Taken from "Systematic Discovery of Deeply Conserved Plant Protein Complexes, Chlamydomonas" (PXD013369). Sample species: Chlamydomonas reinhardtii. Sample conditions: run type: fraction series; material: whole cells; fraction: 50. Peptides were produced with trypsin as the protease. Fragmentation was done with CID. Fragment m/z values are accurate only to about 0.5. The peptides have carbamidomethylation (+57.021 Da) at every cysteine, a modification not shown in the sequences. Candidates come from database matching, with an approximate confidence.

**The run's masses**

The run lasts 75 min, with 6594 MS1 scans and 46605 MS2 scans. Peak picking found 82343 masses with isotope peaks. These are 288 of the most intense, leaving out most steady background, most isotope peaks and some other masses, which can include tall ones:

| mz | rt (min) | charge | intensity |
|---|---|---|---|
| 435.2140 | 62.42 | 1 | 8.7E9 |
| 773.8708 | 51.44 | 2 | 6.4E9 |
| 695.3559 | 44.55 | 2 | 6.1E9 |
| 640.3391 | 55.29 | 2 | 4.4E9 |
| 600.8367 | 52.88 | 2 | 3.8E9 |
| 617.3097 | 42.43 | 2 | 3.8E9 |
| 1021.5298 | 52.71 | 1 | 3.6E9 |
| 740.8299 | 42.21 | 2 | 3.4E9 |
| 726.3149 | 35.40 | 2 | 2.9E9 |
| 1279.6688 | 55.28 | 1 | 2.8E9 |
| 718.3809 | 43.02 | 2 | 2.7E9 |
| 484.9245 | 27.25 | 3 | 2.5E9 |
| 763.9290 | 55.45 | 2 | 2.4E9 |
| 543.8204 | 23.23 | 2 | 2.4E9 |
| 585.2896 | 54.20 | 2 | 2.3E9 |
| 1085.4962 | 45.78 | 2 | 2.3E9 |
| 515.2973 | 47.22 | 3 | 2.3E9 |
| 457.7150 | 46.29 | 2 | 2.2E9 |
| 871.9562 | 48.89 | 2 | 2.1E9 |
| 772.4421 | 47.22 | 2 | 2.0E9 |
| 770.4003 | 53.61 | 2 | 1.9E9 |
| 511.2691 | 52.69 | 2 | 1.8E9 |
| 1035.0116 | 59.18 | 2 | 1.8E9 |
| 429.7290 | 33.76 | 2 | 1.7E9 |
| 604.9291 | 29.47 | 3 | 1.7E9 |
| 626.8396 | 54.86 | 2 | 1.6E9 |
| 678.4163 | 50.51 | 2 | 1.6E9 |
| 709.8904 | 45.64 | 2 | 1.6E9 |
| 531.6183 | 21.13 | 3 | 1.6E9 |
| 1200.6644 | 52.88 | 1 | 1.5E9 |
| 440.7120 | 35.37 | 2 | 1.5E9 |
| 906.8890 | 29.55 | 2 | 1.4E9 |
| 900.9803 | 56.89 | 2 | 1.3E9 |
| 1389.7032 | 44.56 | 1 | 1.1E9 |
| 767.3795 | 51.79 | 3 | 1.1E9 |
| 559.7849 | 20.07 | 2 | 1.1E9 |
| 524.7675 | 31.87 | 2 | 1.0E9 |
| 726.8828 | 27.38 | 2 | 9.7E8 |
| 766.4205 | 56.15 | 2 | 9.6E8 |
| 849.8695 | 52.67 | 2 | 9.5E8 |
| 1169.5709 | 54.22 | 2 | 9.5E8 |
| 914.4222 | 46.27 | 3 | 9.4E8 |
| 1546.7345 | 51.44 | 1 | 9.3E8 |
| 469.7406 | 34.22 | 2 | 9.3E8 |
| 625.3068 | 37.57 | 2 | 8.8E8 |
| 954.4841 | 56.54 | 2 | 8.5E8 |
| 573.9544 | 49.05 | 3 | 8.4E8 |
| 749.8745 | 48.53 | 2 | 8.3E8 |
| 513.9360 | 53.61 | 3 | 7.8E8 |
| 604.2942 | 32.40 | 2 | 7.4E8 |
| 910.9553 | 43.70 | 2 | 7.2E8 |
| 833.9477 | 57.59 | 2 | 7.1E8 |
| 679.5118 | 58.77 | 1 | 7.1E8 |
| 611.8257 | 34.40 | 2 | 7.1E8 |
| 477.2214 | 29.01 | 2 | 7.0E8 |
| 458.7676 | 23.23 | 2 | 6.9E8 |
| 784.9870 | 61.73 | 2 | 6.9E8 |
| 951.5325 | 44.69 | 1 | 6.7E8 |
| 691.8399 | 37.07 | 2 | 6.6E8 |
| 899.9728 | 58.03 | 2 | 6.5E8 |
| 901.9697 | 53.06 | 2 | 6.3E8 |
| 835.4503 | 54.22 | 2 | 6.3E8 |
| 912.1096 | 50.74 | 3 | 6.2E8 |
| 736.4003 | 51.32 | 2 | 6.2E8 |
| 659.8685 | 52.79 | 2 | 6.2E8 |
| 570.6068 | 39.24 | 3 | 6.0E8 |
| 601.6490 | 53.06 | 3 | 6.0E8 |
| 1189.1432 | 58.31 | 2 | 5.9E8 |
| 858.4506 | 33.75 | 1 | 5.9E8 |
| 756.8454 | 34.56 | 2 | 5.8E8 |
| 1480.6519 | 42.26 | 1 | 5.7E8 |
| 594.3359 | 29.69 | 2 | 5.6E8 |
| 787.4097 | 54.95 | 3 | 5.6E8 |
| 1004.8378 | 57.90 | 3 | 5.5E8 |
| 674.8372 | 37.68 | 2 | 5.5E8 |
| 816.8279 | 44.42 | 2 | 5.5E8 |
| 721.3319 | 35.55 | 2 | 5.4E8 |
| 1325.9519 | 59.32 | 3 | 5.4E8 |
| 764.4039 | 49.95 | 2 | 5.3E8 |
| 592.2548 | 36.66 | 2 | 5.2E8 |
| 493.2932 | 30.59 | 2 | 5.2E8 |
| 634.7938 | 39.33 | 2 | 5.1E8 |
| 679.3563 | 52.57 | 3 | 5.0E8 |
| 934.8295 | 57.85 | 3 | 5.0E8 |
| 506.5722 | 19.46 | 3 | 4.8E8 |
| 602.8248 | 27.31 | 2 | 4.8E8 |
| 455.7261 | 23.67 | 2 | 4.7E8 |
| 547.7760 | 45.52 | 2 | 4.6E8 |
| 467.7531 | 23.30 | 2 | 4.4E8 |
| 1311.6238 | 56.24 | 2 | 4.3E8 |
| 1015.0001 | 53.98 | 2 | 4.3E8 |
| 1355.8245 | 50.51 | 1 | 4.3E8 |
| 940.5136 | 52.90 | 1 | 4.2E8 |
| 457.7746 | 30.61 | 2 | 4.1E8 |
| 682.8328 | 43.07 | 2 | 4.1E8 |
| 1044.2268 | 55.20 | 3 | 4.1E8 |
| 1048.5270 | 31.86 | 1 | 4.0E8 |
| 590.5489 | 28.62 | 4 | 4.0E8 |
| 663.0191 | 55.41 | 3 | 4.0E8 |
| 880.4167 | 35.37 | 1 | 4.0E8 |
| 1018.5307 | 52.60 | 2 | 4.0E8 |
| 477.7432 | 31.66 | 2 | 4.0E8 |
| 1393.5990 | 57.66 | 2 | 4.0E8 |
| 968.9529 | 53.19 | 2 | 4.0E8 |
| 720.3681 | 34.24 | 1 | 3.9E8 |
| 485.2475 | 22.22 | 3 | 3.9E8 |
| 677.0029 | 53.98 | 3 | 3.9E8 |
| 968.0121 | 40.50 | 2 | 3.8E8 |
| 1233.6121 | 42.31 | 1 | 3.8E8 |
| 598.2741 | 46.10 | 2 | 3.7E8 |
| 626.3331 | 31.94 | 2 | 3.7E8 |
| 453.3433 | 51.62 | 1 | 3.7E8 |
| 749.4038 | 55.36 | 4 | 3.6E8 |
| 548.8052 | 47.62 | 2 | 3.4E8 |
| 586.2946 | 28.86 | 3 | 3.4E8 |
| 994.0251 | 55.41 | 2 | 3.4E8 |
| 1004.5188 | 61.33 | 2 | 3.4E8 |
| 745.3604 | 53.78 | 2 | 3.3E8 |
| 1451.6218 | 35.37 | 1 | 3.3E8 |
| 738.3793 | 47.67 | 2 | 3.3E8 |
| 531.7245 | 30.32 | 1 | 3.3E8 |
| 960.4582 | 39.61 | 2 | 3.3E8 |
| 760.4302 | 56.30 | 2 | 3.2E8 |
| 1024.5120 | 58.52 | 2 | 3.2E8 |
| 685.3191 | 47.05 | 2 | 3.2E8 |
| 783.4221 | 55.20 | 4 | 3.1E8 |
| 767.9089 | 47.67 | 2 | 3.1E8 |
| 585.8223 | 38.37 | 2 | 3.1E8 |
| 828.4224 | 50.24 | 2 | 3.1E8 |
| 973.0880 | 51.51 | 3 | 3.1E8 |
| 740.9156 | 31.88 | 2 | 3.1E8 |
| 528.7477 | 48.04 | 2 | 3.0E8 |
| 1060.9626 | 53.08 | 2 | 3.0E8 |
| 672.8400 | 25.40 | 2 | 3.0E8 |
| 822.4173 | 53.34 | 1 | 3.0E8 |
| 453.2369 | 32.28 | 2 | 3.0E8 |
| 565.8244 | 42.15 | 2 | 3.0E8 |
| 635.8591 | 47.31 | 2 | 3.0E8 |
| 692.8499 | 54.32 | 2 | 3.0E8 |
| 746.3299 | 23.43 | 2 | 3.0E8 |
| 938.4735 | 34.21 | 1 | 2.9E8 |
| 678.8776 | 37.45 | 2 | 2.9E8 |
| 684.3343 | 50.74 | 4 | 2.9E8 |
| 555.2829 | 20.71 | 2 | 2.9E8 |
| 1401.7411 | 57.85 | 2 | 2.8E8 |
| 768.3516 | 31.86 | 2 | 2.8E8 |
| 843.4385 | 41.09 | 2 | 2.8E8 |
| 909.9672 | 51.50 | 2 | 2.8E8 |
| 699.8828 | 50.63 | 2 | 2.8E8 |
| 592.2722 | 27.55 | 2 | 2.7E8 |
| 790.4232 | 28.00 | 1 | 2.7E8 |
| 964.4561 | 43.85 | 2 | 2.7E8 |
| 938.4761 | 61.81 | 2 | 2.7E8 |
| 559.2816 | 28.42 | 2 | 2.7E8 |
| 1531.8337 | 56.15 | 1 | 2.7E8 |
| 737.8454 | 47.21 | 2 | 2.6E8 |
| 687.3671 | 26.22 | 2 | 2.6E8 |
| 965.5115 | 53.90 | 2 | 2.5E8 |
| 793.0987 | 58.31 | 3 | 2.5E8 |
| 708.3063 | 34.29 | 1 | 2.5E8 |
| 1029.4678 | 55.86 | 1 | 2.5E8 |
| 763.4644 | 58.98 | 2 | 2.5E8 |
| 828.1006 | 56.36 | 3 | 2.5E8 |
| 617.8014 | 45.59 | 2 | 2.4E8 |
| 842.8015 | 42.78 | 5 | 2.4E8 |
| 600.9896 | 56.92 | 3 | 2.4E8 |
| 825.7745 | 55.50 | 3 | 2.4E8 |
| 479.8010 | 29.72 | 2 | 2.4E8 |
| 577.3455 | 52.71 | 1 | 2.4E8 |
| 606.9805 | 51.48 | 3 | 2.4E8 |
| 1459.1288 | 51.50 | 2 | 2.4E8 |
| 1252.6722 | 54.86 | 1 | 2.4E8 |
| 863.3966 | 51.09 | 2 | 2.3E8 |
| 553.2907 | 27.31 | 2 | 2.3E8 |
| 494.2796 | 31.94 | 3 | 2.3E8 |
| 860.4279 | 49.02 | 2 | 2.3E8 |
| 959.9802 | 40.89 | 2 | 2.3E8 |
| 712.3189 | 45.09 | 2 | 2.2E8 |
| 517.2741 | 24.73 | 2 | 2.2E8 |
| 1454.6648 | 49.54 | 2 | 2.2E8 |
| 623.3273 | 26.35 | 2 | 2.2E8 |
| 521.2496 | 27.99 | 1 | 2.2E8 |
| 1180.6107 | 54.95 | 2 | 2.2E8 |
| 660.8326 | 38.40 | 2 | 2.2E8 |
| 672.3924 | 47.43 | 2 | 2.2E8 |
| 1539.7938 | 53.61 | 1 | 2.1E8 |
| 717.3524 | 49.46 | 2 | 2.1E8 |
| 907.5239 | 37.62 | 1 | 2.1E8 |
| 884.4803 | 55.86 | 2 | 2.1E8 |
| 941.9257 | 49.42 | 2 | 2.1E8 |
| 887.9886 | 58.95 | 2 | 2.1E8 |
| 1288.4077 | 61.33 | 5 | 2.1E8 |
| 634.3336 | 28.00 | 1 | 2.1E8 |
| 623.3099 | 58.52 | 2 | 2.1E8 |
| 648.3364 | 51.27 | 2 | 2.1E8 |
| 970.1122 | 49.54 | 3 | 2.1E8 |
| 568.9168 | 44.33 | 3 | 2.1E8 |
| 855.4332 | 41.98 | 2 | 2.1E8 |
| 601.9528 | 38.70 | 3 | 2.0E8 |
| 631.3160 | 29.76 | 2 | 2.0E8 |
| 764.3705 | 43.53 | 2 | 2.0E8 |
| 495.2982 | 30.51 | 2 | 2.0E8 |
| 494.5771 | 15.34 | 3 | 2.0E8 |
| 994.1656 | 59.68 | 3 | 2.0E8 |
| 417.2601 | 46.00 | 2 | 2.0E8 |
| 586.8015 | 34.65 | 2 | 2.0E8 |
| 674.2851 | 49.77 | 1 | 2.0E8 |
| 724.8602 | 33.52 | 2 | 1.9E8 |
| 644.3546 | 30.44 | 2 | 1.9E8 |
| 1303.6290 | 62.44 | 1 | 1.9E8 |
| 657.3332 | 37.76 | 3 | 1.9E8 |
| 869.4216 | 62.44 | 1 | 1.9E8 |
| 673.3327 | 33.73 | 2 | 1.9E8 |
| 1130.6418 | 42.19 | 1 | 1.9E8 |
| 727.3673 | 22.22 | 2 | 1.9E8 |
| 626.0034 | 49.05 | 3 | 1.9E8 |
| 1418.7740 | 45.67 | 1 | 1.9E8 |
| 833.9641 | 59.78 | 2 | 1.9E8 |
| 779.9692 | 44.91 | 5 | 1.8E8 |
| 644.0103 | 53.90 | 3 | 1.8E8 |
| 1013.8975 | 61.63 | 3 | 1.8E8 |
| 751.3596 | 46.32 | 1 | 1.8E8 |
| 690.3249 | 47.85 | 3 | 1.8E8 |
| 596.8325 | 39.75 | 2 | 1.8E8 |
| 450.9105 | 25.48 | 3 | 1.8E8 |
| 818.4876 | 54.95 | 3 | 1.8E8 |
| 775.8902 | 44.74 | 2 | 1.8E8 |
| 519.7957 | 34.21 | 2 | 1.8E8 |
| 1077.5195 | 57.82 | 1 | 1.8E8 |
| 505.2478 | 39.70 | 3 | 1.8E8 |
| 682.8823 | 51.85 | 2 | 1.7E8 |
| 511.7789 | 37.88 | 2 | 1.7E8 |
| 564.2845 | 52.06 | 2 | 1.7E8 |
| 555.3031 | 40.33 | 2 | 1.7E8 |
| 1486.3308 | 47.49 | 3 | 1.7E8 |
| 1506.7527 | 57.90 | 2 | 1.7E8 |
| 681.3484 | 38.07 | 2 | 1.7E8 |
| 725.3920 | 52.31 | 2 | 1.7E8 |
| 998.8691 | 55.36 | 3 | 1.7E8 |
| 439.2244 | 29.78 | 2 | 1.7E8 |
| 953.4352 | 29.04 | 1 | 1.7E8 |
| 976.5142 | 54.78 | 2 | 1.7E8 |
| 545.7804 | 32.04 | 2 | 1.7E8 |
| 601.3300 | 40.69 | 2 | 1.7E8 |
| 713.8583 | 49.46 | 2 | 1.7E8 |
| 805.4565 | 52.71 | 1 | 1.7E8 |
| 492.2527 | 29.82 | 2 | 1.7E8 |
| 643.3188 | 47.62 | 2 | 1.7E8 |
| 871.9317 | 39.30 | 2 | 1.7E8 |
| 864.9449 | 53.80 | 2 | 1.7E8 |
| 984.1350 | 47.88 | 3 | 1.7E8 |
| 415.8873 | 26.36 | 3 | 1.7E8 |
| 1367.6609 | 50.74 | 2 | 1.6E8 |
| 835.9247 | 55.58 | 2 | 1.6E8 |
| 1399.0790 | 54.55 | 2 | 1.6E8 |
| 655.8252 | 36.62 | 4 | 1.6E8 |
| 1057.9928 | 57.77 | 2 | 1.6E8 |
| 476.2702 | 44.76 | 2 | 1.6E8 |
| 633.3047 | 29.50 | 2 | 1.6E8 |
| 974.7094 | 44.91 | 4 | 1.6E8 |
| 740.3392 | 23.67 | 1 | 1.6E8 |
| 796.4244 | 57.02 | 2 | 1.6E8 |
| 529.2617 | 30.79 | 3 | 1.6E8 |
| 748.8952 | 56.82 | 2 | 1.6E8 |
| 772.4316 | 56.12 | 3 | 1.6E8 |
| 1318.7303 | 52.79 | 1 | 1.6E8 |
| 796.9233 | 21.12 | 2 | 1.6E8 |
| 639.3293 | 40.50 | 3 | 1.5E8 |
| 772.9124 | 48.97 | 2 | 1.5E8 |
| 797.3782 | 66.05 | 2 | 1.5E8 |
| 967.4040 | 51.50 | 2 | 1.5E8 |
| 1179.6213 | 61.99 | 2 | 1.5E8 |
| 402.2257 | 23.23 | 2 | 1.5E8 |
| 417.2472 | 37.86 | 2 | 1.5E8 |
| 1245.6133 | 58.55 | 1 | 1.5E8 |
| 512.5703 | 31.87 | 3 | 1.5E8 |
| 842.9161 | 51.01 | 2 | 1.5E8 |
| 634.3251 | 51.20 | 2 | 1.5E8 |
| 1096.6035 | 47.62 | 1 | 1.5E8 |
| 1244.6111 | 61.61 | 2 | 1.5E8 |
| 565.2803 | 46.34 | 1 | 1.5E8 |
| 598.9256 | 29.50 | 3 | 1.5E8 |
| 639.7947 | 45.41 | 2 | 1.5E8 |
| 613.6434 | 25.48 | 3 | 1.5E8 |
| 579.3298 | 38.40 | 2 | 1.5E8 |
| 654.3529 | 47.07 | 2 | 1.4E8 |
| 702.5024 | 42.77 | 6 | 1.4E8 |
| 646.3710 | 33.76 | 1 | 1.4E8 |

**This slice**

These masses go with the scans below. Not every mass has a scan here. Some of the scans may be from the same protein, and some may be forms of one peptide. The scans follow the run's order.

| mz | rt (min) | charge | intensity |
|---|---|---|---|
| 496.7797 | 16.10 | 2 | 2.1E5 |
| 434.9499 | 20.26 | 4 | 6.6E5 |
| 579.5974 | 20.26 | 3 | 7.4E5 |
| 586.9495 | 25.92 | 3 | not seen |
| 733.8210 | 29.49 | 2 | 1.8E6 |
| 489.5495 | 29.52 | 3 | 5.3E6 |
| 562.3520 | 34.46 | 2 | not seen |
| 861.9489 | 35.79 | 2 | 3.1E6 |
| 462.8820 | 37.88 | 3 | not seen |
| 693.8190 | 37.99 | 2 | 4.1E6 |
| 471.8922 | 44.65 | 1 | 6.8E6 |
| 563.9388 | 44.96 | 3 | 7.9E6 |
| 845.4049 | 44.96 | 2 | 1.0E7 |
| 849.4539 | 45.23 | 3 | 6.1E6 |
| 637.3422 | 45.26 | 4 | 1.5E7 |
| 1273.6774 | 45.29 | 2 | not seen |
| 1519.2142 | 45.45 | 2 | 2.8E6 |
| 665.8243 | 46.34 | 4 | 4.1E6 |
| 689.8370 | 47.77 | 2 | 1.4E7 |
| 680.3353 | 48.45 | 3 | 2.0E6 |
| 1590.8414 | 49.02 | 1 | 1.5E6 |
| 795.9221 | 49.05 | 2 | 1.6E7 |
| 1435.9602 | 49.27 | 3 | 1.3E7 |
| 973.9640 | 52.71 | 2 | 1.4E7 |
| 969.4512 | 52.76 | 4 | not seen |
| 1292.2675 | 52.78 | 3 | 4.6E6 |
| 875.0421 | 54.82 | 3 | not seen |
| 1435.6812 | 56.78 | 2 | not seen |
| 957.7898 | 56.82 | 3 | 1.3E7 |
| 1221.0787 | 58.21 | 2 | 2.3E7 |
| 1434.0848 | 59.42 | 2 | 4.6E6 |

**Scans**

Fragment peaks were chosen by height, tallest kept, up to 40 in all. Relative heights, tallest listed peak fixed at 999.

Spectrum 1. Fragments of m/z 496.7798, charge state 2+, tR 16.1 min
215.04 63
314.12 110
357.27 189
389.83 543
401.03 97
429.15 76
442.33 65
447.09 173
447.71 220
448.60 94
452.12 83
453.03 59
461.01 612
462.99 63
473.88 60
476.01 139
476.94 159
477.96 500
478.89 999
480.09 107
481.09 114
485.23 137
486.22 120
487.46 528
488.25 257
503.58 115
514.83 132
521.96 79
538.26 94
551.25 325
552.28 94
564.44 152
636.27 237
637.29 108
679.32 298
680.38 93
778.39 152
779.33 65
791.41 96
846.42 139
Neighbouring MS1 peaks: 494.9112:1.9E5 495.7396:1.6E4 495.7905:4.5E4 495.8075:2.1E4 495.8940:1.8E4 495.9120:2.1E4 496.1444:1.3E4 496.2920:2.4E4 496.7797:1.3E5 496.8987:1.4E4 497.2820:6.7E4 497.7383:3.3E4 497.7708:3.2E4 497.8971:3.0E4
Match: VDVQGHPIK
Confidence: very high, 99%
Protein: Zygote-specific Zys3 like protein (EZY9, A2PZC0)
Interpreted peaks: {"357.27": "y3+", "551.25": "y5+", "679.32": "y6+", "778.39": "y7+", "389.83": "y7++", "215.04": "b2+", "314.12": "b3+", "442.33": "b4+", "636.27": "b6+", "846.42": "b8+", "487.46": "prec-H2O++", "552.28": "y5+ 13C", "637.29": "b6+ 13C", "680.38": "y6+ 13C", "779.33": "y7+ 13C"}

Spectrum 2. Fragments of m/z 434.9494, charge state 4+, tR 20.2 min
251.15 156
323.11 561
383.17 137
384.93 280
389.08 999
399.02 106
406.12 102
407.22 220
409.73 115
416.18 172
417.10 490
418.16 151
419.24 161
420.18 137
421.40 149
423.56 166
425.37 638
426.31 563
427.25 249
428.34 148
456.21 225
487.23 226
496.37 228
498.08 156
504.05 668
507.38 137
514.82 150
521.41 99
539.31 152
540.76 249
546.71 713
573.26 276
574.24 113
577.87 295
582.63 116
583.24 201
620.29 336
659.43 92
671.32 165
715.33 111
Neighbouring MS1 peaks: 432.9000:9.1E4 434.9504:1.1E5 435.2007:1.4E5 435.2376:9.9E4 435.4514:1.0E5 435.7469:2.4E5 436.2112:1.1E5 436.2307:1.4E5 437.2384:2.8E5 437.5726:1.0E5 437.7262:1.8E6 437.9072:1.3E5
Match: VKDDDSGHHYFFNR
Confidence: very high, 99%
Protein: Zygote-specific Zys3 like protein (EZY9, A2PZC0)
Interpreted peaks: {"583.24": "y4+", "539.31": "y8++", "389.08": "y9+++", "504.05": "y12+++", "546.71": "y13+++", "573.26": "b5+", "496.37": "b9++", "577.87": "b10++", "574.24": "b5+ 13C"}

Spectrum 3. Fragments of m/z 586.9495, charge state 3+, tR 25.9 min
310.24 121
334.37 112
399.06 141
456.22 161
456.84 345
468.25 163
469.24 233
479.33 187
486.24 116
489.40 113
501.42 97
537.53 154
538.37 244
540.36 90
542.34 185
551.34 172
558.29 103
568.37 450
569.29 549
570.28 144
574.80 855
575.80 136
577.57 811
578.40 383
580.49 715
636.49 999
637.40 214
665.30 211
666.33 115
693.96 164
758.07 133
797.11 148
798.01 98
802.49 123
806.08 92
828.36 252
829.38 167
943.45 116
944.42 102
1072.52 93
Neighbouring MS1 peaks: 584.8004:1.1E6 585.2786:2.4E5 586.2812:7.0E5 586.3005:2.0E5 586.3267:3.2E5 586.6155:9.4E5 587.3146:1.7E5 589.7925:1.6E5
Match: QNKDAKEDYWFNAK isolated at M+2
Confidence: very high, 99%
Protein: Zygote-specific Zys3 like protein (EZY9, A2PZC0)
Interpreted peaks: {"479.33": "y4+", "665.30": "y5+", "828.36": "y6+", "943.45": "y7+", "1072.52": "y8+", "636.49": "y10++", "693.96": "y11++", "758.07": "y12++", "486.24": "b4+", "468.25": "b4-H2O+", "469.24": "b4-NH3+", "456.22": "b8-H2O++", "806.08": "b13++ or y13-H2O++", "580.49": "prec-H2O+++", "666.33": "y5+ 13C", "829.38": "y6+ 13C"}

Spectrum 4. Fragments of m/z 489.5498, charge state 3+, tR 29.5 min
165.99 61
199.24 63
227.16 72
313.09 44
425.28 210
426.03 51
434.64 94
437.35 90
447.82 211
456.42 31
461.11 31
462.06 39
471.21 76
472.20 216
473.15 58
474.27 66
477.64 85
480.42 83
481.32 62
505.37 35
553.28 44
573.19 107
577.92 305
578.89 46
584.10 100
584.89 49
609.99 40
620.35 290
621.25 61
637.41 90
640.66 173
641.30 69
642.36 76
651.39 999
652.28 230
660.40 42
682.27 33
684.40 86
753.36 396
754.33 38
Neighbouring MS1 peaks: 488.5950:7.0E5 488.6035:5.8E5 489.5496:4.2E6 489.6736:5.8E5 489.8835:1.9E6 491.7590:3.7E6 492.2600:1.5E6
Relative to scan 2, the neutral mass is about 270.14 Da lighter. The peaks in common include scan 2's b5+ and b10++. Shifted by that mass: scan 2's y4+ to 313.09 (y2+ here).
Match: VKDDDSGHHYFF
Confidence: very high, 99%
Protein: Zygote-specific Zys3 like protein (EZY9, A2PZC0)
Interpreted peaks: {"165.99": "y1+", "313.09": "y2+", "447.82": "y7++", "505.37": "y8++", "620.35": "y10++", "684.40": "y11++", "573.19": "b5+", "660.40": "b6+", "577.92": "b10++", "651.39": "b11++", "434.64": "b11+++"}

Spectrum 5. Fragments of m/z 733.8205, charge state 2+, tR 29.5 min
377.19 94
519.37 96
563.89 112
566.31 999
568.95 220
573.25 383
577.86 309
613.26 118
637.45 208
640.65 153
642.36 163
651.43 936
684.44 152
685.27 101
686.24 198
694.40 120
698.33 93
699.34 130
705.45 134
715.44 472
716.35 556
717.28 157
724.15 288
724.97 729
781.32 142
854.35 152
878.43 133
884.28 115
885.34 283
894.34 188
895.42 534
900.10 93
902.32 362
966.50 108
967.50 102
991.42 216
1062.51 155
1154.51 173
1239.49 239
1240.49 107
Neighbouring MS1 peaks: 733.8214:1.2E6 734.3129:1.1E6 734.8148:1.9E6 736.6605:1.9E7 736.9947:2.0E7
The same neutral mass as scan 4, at another charge and at about the same time. Shared peaks include that scan's b5+, b10++, b11++ and y11++.
Match: VKDDDSGHHYFF
Confidence: very high, 99%
Protein: Zygote-specific Zys3 like protein (EZY9, A2PZC0)
Interpreted peaks: {"613.26": "y4+", "894.34": "y7+", "1239.49": "y10+", "684.44": "y11++", "573.25": "b5+", "854.35": "b8+", "991.42": "b9+", "1154.51": "b10+", "577.86": "b10++", "651.43": "b11++", "699.34": "b7-H2O+", "642.36": "b6-H2O+ or b11-H2O++", "724.97": "prec-H2O++", "1240.49": "y10+ 13C"}

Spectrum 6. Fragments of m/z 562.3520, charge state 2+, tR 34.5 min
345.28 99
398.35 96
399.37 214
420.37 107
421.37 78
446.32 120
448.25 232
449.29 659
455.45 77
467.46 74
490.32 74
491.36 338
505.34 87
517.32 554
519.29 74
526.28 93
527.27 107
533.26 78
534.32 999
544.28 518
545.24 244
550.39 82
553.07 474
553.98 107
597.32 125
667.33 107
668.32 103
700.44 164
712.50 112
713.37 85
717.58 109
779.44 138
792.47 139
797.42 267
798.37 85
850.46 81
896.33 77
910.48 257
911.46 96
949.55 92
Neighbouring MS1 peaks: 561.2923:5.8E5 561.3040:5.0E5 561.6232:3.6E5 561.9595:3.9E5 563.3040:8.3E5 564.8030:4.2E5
Match: GRLPLIEAVR
Confidence: very high, 99%
Protein: Zygote-specific Zys3 like protein (EZY9, A2PZC0)
Interpreted peaks: {"345.28": "y3+", "700.44": "y6+", "797.42": "y7+", "399.37": "y7++", "910.48": "y8+", "534.32": "y9++", "779.44": "b7+", "850.46": "b8+", "949.55": "b9+", "519.29": "b5-H2O+", "553.07": "prec-H2O++", "798.37": "y7+ 13C", "911.46": "y8+ 13C"}

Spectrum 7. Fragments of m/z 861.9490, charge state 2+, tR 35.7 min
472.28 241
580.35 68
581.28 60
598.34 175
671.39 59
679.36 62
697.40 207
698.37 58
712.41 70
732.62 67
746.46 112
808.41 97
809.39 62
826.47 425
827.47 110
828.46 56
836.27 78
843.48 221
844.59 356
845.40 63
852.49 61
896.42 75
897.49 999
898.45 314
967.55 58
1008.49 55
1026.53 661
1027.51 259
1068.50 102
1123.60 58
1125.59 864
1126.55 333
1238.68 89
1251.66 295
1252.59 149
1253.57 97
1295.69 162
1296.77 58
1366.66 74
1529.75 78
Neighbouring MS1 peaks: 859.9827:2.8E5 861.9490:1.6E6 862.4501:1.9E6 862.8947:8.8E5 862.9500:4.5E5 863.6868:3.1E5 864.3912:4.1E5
Match: LADQGIVEPEAQPEVK
Confidence: very high, 99%
Protein: RNA helicase (CHLRE_16g676400v5, A0A2K3CVC9)
Interpreted peaks: {"472.28": "y4+", "671.39": "y6+", "897.49": "y8+", "1026.53": "y9+", "1125.59": "y10+", "1238.68": "y11+", "1295.69": "y12+", "712.41": "y13++", "598.34": "b6+", "697.40": "b7+", "826.47": "b8+", "1123.60": "b11+", "1251.66": "b12+", "1008.49": "y9-H2O+", "580.35": "b6-H2O+", "679.36": "b7-H2O+", "808.41": "b8-H2O+", "698.37": "b7+ 13C", "827.47": "b8+ 13C", "898.45": "y8+ 13C", "1027.51": "y9+ 13C", "1126.55": "y10+ 13C", "1252.59": "b12+ 13C", "1296.77": "y12+ 13C"}

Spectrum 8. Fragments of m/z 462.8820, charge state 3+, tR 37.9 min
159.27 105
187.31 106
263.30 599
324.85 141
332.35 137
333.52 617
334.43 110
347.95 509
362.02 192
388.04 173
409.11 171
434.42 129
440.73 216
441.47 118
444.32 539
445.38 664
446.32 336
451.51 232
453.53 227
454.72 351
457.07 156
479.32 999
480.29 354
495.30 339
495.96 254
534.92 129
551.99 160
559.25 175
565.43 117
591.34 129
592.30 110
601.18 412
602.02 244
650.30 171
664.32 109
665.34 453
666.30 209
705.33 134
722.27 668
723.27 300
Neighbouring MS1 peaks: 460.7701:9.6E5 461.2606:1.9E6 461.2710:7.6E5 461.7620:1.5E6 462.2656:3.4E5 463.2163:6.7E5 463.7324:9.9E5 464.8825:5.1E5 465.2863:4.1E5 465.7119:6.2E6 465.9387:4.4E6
Match: DAKEDYWFNAK
Confidence: very high, 99%
Protein: Zygote-specific Zys3 like protein (EZY9, A2PZC0)
Interpreted peaks: {"332.35": "y3+", "479.32": "y4+", "665.34": "y5+", "333.52": "y5++", "601.18": "y9++", "444.32": "b4+", "559.25": "b5+", "722.27": "b6+", "454.72": "b7++", "457.07": "prec-H2O+++", "480.29": "y4+ 13C", "666.30": "y5+ 13C", "723.27": "b6+ 13C"}

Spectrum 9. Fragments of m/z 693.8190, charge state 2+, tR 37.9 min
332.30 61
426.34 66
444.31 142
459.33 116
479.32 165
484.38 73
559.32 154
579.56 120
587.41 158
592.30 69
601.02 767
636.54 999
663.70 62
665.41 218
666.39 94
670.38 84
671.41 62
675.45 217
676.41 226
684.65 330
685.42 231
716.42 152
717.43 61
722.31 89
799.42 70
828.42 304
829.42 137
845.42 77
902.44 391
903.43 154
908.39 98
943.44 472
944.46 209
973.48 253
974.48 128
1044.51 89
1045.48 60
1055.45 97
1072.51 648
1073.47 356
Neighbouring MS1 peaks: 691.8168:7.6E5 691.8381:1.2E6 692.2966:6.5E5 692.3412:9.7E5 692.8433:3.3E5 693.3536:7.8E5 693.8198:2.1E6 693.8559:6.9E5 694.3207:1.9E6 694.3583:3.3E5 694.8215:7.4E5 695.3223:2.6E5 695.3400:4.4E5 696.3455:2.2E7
The same neutral mass as scan 8, at another charge and at about the same time. Shared peaks include scan 8's b4+, b5+, b6+, y3+, y4+, y5+ and y9++.
Match: DAKEDYWFNAK
Confidence: very high, 99%
Protein: Zygote-specific Zys3 like protein (EZY9, A2PZC0)
Interpreted peaks: {"332.30": "y3+", "479.32": "y4+", "665.41": "y5+", "828.42": "y6+", "943.44": "y7+", "1072.51": "y8+", "601.02": "y9++", "636.54": "y10++", "444.31": "b4+", "559.32": "b5+", "722.31": "b6+", "908.39": "b7+", "1055.45": "b8+", "426.34": "b4-H2O+", "684.65": "prec-H2O++", "666.39": "y5+ 13C", "829.42": "y6+ 13C", "944.46": "y7+ 13C", "1073.47": "y8+ 13C"}

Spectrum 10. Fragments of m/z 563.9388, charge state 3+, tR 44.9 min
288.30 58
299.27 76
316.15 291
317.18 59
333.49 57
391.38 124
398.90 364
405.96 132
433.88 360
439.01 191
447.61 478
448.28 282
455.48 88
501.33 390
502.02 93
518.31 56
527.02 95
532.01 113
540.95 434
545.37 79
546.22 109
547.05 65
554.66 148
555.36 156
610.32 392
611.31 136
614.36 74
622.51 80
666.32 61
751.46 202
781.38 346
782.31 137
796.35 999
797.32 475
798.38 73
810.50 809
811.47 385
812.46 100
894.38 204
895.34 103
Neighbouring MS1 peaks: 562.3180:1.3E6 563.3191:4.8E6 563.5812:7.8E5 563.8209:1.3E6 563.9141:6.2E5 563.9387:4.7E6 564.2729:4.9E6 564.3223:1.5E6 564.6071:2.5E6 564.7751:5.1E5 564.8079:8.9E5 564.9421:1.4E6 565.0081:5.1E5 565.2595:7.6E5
Match: LHTEGQDIWYNWK
Confidence: very high, 99%
Protein: Zygote-specific Zys3 like protein (EZY9, A2PZC0)
Interpreted peaks: {"610.32": "y4+", "796.35": "y5+", "398.90": "y5++", "455.48": "y6++", "666.32": "b6+", "781.38": "b7+", "391.38": "b7++", "894.38": "b8+", "447.61": "b8++", "540.95": "b9++", "622.51": "b10++", "316.15": "y2-NH3+", "532.01": "b9-H2O++", "611.31": "y4+ 13C", "782.31": "b7+ 13C", "797.32": "y5+ 13C", "895.34": "b8+ 13C"}

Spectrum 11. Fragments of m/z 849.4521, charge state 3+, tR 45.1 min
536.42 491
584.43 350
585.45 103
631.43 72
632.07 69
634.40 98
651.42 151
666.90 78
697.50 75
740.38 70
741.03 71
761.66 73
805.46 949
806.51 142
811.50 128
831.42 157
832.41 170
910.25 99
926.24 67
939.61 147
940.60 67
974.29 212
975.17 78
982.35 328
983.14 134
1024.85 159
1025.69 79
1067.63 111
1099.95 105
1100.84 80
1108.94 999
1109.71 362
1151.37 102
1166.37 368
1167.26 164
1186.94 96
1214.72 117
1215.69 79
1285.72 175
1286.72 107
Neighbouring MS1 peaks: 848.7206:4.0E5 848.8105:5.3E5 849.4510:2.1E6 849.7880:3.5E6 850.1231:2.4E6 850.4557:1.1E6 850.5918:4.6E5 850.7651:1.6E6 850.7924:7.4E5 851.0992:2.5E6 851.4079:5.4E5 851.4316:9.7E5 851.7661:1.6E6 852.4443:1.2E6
Match: SKDPATGASPLHVAFQQNLPQIAR
Confidence: very high, 99%
Protein: Zygote-specific Zys3 like protein (EZY9, A2PZC0)
Interpreted peaks: {"584.43": "y5+", "697.50": "y6+", "811.50": "y7+", "939.61": "y8+", "1067.63": "y9+", "1214.72": "y10+", "1285.72": "y11+", "761.66": "y13++", "910.25": "y16++", "974.29": "y18++", "1024.85": "y19++", "1108.94": "y21++", "1166.37": "y22++", "631.43": "b13++", "666.90": "b14++", "740.38": "b15++", "982.35": "b19++", "1151.37": "b22++", "1186.94": "b23++", "585.45": "y5+ 13C", "940.60": "y8+ 13C", "1215.69": "y10+ 13C", "1286.72": "y11+ 13C"}

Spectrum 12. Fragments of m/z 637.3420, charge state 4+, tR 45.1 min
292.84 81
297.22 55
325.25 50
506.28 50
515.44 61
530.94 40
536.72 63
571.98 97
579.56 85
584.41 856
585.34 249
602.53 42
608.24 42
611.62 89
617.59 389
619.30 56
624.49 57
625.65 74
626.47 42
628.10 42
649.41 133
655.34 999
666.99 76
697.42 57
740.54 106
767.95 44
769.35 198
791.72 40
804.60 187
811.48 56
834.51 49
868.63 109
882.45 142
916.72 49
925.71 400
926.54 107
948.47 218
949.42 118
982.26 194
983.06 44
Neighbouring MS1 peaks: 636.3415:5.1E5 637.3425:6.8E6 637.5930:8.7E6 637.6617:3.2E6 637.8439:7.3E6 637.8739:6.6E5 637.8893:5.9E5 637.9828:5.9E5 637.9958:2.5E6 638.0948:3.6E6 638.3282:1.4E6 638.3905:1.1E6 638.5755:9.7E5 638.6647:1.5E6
The same neutral mass as scan 11, in a different charge state and at about the same time. The peaks in common include scan 11's b14++, b15++, b19++, y5+, y6+ and y7+.
Match: SKDPATGASPLHVAFQQNLPQIAR
Confidence: high, 90%
Protein: Zygote-specific Zys3 like protein (EZY9, A2PZC0)
Interpreted peaks: {"584.41": "y5+", "292.84": "y5++", "697.42": "y6+", "811.48": "y7+", "666.99": "b14++", "740.54": "b15++", "804.60": "b16++", "868.63": "b17++", "579.56": "b17+++", "925.71": "b18++", "617.59": "b18+++", "982.26": "b19++", "655.34": "b19+++", "585.34": "y5+ 13C"}

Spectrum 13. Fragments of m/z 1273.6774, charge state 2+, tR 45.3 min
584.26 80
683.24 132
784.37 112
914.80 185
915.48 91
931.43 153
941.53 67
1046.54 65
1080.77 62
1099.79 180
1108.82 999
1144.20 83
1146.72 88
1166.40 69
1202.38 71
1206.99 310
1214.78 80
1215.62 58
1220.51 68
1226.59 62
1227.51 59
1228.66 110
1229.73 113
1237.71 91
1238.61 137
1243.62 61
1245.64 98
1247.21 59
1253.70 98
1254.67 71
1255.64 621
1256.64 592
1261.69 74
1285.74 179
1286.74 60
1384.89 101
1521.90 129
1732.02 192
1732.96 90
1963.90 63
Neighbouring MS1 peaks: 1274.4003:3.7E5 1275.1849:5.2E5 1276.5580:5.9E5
Same neutral mass as scan 11, at another charge and at about the same time. Recurring here: scan 11's y5+, y10+, y11+, y21++ and y22++.
Match: SKDPATGASPLHVAFQQNLPQIAR
Confidence: high, 90%
Protein: Zygote-specific Zys3 like protein (EZY9, A2PZC0)
Interpreted peaks: {"584.26": "y5+", "1214.78": "y10+", "1285.74": "y11+", "1384.89": "y12+", "1521.90": "y13+", "1732.02": "y15+", "1108.82": "y21++", "1166.40": "y22++", "1261.69": "b13+", "1099.79": "y21-H2O++", "1243.62": "b13-H2O+", "1215.62": "y10+ 13C", "1286.74": "y11+ 13C", "1732.96": "y15+ 13C"}

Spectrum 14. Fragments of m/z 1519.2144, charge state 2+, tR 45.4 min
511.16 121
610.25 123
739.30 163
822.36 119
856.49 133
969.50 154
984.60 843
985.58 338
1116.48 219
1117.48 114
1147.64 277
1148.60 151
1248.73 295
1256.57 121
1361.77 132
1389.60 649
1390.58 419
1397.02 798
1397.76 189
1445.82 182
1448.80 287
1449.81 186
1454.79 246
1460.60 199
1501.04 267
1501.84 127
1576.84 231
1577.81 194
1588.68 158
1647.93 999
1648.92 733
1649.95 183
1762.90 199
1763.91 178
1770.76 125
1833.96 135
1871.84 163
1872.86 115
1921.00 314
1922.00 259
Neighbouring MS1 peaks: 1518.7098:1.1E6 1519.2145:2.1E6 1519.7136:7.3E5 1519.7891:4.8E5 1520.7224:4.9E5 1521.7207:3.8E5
Match: none found

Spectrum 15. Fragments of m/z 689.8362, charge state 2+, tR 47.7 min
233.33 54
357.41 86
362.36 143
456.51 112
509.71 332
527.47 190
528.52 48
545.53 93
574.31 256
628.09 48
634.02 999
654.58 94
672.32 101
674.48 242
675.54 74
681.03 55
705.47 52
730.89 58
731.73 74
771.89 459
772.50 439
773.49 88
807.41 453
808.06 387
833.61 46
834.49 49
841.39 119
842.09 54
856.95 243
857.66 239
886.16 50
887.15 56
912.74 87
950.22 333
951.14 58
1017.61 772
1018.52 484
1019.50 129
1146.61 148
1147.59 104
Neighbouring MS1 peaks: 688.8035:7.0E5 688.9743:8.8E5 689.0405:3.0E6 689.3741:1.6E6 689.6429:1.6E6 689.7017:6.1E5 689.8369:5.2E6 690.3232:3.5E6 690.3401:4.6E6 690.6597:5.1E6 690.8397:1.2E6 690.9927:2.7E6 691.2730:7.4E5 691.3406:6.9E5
Match: TMEPFVEELQR
Confidence: very high, 99%
Protein: Zygote-specific Zys3 like protein (EZY9, A2PZC0)
Interpreted peaks: {"545.53": "y4+", "674.48": "y5+", "1017.61": "y8+", "509.71": "y8++", "1146.61": "y9+", "233.33": "b2+", "362.36": "b3+", "705.47": "b6+", "834.49": "b7+", "527.47": "y4-H2O+", "681.03": "prec-H2O++", "675.54": "y5+ 13C", "1018.52": "y8+ 13C", "1147.59": "y9+ 13C"}

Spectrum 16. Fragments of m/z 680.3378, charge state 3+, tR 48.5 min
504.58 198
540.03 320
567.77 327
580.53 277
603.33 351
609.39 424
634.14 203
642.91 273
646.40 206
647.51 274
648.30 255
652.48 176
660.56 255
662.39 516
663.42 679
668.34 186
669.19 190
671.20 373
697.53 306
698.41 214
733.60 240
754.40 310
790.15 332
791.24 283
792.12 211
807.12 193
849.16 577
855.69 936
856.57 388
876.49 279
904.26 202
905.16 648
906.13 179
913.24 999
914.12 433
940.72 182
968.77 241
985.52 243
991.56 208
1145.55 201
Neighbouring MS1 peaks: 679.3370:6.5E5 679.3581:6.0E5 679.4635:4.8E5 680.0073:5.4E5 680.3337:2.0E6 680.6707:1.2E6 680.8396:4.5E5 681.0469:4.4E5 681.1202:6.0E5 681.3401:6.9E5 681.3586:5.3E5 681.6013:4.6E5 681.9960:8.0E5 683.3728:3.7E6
Match: LTQDSTWEAPEHLAWVR
Confidence: very high, 99%
Protein: Zygote-specific Zys3 like protein (EZY9, A2PZC0)
Interpreted peaks: {"504.58": "y8++", "540.03": "y9++", "697.53": "y11++", "849.16": "y14++", "913.24": "y15++", "609.39": "y15+++", "642.91": "y16+++", "646.40": "b6+", "790.15": "b14++"}

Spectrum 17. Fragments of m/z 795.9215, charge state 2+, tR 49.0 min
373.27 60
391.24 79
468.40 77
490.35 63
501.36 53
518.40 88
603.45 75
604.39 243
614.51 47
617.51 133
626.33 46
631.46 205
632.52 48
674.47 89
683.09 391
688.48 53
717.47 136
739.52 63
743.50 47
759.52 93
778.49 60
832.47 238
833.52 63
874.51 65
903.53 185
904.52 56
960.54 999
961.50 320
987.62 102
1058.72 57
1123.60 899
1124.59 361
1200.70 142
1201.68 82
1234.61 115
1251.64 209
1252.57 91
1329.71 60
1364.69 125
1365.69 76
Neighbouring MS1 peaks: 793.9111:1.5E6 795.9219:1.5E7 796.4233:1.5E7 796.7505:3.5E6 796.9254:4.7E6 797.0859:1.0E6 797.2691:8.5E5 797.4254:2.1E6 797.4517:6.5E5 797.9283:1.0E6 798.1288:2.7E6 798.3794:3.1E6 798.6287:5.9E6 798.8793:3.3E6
Match: LLLQYGADINVEDK
Confidence: very high, 99%
Protein: Zygote-specific Zys3 like protein (EZY9, A2PZC0)
Interpreted peaks: {"391.24": "y3+", "490.35": "y4+", "604.39": "y5+", "717.47": "y6+", "832.47": "y7+", "903.53": "y8+", "960.54": "y9+", "1123.60": "y10+", "1251.64": "y11+", "626.33": "y11++", "1364.69": "y12+", "683.09": "y12++", "739.52": "y13++", "468.40": "b4+", "631.46": "b5+", "688.48": "b6+", "759.52": "b7+", "874.51": "b8+", "987.62": "b9+", "1200.70": "b11+", "1329.71": "b12+", "373.27": "y3-H2O+", "1234.61": "y11-NH3+", "617.51": "y11-H2O++", "614.51": "b5-NH3+", "603.45": "a5+", "632.52": "b5+ 13C", "833.52": "y7+ 13C", "904.52": "y8+ 13C", "961.50": "y9+ 13C", "1124.59": "y10+ 13C", "1201.68": "b11+ 13C", "1252.57": "y11+ 13C", "1365.69": "y12+ 13C"}

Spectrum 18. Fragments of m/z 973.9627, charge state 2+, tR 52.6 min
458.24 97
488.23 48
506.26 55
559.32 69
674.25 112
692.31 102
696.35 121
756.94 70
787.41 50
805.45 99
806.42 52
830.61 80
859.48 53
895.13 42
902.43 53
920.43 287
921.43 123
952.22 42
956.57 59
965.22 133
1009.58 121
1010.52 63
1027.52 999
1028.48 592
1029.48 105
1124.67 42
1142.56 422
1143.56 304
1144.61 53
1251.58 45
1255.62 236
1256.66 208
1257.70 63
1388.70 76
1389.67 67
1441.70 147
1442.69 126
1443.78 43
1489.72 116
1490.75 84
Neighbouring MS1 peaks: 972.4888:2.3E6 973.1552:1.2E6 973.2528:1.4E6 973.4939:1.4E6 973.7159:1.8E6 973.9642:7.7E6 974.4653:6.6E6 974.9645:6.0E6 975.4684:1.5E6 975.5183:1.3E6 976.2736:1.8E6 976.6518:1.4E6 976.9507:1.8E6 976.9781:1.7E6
Match: TGEFAWIDPAYHTPWR
Confidence: very high, 99%
Protein: Zygote-specific Zys3 like protein (EZY9, A2PZC0)
Interpreted peaks: {"458.24": "y3+", "559.32": "y4+", "696.35": "y5+", "859.48": "y6+", "1027.52": "y8+", "1142.56": "y9+", "1255.62": "y10+", "1441.70": "y11+", "756.94": "y12++", "830.61": "y13++", "895.13": "y14++", "506.26": "b5+", "692.31": "b6+", "805.45": "b7+", "920.43": "b8+", "1251.58": "b11+", "1388.70": "b12+", "1489.72": "b13+", "1009.58": "y8-H2O+", "1124.67": "y9-H2O+", "488.23": "b5-H2O+", "674.25": "b6-H2O+", "787.41": "b7-H2O+", "902.43": "b8-H2O+", "965.22": "prec-H2O++", "806.42": "b7+ 13C", "921.43": "b8+ 13C", "1028.48": "y8+ 13C", "1143.56": "y9+ 13C", "1256.66": "y10+ 13C", "1389.67": "b12+ 13C", "1442.69": "y11+ 13C", "1490.75": "b13+ 13C"}

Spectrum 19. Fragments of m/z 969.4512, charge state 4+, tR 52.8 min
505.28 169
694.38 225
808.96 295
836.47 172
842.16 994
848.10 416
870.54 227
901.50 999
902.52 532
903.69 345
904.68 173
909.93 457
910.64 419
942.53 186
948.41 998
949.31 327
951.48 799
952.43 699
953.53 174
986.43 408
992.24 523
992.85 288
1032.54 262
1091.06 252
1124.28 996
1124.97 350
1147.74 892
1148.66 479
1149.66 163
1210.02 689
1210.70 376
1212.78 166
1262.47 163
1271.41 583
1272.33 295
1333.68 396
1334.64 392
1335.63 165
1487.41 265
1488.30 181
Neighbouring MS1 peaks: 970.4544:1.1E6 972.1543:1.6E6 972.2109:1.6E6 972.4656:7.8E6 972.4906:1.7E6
Match: ELHDDEHKKPYWFNVETGESVWDMPEAVAWTK isolated at M+1
Confidence: moderate, 80%
Other possibilities: ELHDDEHKKPYWFN[+0.9840]VETGESVWDMPEAVAWTK, very low, 5%
Protein: Zygote-specific Zys3 like protein (EZY9, A2PZC0)
Interpreted peaks for the first candidate: {"505.28": "y4+", "901.50": "y8+", "1032.54": "y9+", "1333.68": "y11+", "1271.41": "b21++", "848.10": "b21+++", "909.93": "b22+++", "948.41": "b23+++", "1487.41": "b24++", "1091.06": "b27+++", "1124.28": "b28+++", "1147.74": "y10+ or b29+++", "1212.78": "b20-H2O++ or b10-NH3+", "902.52": "y8+ 13C", "1334.64": "y11+ 13C"}

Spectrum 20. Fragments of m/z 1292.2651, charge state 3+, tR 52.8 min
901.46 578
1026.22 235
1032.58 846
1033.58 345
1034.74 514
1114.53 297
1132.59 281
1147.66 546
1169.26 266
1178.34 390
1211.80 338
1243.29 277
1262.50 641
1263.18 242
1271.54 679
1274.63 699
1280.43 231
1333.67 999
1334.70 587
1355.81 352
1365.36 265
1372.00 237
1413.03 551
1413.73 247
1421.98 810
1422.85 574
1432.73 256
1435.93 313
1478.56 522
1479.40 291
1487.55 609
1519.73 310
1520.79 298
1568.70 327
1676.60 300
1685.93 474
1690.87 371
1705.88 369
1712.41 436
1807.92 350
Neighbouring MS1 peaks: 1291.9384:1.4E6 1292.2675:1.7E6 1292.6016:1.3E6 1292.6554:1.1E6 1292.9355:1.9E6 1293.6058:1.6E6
Match: ELHDDEHKKPYWFN[+0.9840]VETGESVWDMPEAVAWTK
Confidence: moderate, 75%
Protein: Zygote-specific Zys3 like protein (EZY9, A2PZC0), if the peptide is right
Interpreted peaks: {"901.46": "y8+", "1032.58": "y9+", "1147.66": "y10+", "1333.67": "y11+", "1432.73": "y12+", "1519.73": "y13+", "1705.88": "y15+", "1372.00": "y23++", "1568.70": "y26++", "1690.87": "y28++", "1211.80": "y30+++", "1132.59": "b9+", "1271.54": "b21++", "1487.55": "b24++", "1685.93": "b28++", "1026.22": "b16-H2O++", "1355.81": "b22-H2O++", "1033.58": "y9+ 13C", "1334.70": "y11+ 13C", "1520.79": "y13+ 13C"}

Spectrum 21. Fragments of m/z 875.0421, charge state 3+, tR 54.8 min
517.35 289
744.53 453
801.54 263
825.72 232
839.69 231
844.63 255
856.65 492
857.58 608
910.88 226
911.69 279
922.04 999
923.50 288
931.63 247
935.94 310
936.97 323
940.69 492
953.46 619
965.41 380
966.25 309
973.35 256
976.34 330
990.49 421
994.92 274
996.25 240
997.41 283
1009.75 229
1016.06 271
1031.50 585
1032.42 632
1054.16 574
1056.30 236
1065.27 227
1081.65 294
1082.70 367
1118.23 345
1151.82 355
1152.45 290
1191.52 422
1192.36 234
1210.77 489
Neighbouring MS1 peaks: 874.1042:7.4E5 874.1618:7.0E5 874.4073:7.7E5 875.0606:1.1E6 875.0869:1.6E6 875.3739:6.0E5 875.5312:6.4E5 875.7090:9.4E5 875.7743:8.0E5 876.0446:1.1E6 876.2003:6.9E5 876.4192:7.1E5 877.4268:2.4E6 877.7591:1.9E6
Match: KEQEDDDDDDPLDAFMGGLGAGGAGK
Confidence: high, 90%
Protein: RNA helicase (CHLRE_16g676400v5, A0A2K3CVC9)
Interpreted peaks: {"517.35": "y7+", "744.53": "y10+", "801.54": "b14++", "940.69": "b16++", "1054.16": "b19++", "1082.70": "b20++", "1118.23": "b21++", "1210.77": "b24++", "997.41": "b18++ or y21++"}

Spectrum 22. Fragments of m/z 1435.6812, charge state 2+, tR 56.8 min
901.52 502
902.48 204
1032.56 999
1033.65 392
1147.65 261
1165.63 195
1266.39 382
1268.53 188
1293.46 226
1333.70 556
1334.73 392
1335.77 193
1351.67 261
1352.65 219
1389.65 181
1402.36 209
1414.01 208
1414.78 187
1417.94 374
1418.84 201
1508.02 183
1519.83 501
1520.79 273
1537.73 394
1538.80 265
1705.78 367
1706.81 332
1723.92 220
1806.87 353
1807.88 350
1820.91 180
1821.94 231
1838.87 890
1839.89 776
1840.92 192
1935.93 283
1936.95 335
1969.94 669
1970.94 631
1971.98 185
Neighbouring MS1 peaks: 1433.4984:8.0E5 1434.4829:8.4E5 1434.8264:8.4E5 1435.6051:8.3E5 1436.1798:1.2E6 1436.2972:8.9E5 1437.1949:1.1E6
Match: KPYWFNVETGESVWDMPEAVAWTK
Confidence: high, 90%
Protein: Zygote-specific Zys3 like protein (EZY9, A2PZC0)
Interpreted peaks: {"901.52": "y8+", "1032.56": "y9+", "1333.70": "y11+", "1519.83": "y13+", "1705.78": "y15+", "1806.87": "y16+", "1935.93": "y17+", "1165.63": "b9+", "1351.67": "b11+", "1537.73": "b13+", "1723.92": "b14+", "1838.87": "b15+", "1969.94": "b16+", "1820.91": "b15-H2O+", "1821.94": "b15-NH3+", "1147.65": "y10+ or b9-H2O+", "902.48": "y8+ 13C", "1033.65": "y9+ 13C", "1334.73": "y11+ 13C", "1352.65": "b11+ 13C", "1538.80": "b13+ 13C", "1706.81": "y15+ 13C", "1807.88": "y16+ 13C", "1839.89": "b15+ 13C", "1936.95": "y17+ 13C", "1970.94": "b16+ 13C"}

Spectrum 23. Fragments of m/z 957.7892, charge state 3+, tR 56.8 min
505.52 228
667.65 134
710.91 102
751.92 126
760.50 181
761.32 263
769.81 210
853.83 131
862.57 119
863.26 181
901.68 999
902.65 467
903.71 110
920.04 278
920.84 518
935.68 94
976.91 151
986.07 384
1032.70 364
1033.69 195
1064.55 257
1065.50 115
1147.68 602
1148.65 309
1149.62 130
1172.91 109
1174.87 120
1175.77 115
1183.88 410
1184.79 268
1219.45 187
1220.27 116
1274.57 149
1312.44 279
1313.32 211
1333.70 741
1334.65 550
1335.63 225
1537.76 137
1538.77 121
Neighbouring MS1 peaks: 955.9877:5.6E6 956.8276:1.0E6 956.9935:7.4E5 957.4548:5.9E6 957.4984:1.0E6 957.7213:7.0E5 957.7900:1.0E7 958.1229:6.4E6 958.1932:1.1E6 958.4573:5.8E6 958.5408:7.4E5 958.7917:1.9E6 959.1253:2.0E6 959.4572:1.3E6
Match: KPYWFNVETGESVWDMPEAVAWTK isolated at M+1
Confidence: high, 95%
Protein: Zygote-specific Zys3 like protein (EZY9, A2PZC0)
Interpreted peaks: {"505.52": "y4+", "901.68": "y8+", "1032.70": "y9+", "1147.68": "y10+", "1333.70": "y11+", "935.68": "b7+", "1064.55": "b8+", "1537.76": "b13+", "769.81": "b13++", "862.57": "b14++", "920.04": "b15++", "1183.88": "b20++", "1219.45": "b21++", "1312.44": "b22++", "710.91": "b12-H2O++", "1174.87": "b20-H2O++", "667.65": "y11++ or b11-H2O++", "760.50": "y13++ or b13-H2O++", "853.83": "y15++ or b14-H2O++", "902.65": "y8+ 13C", "1033.69": "y9+ 13C", "1065.50": "b8+ 13C", "1334.65": "y11+ 13C", "1538.77": "b13+ 13C"}

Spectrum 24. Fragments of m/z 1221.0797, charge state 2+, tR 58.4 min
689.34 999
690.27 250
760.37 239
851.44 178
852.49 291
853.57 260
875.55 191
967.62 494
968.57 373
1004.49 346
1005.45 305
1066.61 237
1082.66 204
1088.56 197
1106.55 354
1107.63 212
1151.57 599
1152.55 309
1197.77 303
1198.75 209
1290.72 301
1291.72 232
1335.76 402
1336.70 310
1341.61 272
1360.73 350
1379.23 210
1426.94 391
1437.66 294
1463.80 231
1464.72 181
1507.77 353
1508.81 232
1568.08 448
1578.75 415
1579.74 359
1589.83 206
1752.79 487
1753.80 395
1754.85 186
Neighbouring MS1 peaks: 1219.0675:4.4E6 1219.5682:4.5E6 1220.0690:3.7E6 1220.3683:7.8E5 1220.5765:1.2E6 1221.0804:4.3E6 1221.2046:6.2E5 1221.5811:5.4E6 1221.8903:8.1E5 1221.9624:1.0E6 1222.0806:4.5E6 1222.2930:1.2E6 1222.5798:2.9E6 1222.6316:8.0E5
Match: DLITAYDADGALAFEDAPGTWTK
Confidence: high, 90%
Protein: Zygote-specific Zys3 like protein (EZY9, A2PZC0)
Interpreted peaks: {"689.34": "y6+", "760.37": "y7+", "875.55": "y8+", "1004.49": "y9+", "1151.57": "y10+", "1335.76": "y12+", "1463.80": "y14+", "1578.75": "y15+", "1106.55": "b11+", "1290.72": "b13+", "1437.66": "b14+", "1752.79": "b17+", "1088.56": "b11-H2O+", "690.27": "y6+ 13C", "1107.63": "b11+ 13C", "1152.55": "y10+ 13C", "1291.72": "b13+ 13C", "1336.70": "y12+ 13C", "1464.72": "y14+ 13C", "1579.74": "y15+ 13C", "1753.80": "b17+ 13C"}

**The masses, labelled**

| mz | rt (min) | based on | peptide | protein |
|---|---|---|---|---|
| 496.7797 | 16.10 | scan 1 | VDVQGHPIK | EZY9 |
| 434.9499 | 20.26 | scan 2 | VKDDDSGHHYFFNR | EZY9 |
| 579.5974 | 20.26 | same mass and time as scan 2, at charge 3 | VKDDDSGHHYFFNR | EZY9 |
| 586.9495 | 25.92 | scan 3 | QNKDAKEDYWFNAK isolated at M+2 | EZY9 |
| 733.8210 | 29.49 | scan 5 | VKDDDSGHHYFF | EZY9 |
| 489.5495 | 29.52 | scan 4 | VKDDDSGHHYFF | EZY9 |
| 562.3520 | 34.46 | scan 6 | GRLPLIEAVR | EZY9 |
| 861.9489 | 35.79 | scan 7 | LADQGIVEPEAQPEVK | RNA helicase (A0A2K3CVC9) |
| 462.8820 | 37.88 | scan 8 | DAKEDYWFNAK | EZY9 |
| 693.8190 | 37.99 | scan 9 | DAKEDYWFNAK | EZY9 |
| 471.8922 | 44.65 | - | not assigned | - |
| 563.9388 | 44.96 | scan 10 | LHTEGQDIWYNWK | EZY9 |
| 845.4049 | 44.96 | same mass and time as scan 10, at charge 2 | LHTEGQDIWYNWK | EZY9 |
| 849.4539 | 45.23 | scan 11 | SKDPATGASPLHVAFQQNLPQIAR | EZY9 |
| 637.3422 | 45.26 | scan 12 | SKDPATGASPLHVAFQQNLPQIAR | EZY9 |
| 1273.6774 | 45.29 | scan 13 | SKDPATGASPLHVAFQQNLPQIAR | EZY9 |
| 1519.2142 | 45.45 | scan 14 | not assigned | - |
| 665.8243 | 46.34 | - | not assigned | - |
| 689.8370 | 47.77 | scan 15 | TMEPFVEELQR | EZY9 |
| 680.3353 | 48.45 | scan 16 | LTQDSTWEAPEHLAWVR | EZY9 |
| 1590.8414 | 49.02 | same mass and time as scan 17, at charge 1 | LLLQYGADINVEDK | EZY9 |
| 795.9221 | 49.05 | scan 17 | LLLQYGADINVEDK | EZY9 |
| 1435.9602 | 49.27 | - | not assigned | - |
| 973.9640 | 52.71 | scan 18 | TGEFAWIDPAYHTPWR | EZY9 |
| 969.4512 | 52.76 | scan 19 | ELHDDEHKKPYWFNVETGESVWDMPEAVAWTK isolated at M+1 (uncertain) | EZY9 |
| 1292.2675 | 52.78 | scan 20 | ELHDDEHKKPYWFN[+0.9840]VETGESVWDMPEAVAWTK (uncertain) | EZY9, if the peptide is right |
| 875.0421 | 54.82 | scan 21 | KEQEDDDDDDPLDAFMGGLGAGGAGK | RNA helicase (A0A2K3CVC9) |
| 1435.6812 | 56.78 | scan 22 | KPYWFNVETGESVWDMPEAVAWTK | EZY9 |
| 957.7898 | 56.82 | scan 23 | KPYWFNVETGESVWDMPEAVAWTK isolated at M+1 | EZY9 |
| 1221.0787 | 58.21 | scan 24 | DLITAYDADGALAFEDAPGTWTK | EZY9 |
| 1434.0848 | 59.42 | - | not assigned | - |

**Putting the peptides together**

- Scans 1, 2, 3, 4, 5, 6, 8, 9, 10, 11, 12, 13, 15, 16, 17, 18, 19, 22, 23 and 24: 15 peptides of Zygote-specific Zys3 like protein (EZY9, A2PZC0). These scans cover residues 41-51, 63-72, 91-128, 144-180, 197-205, 227-239 and 272-350 of its 355 residues. Scan 20 may belong here too.
- Scans 7 and 21: 2 peptides of RNA helicase (CHLRE_16g676400v5, A0A2K3CVC9). These scans cover residues 225-240 and 344-369 of its 1425 residues.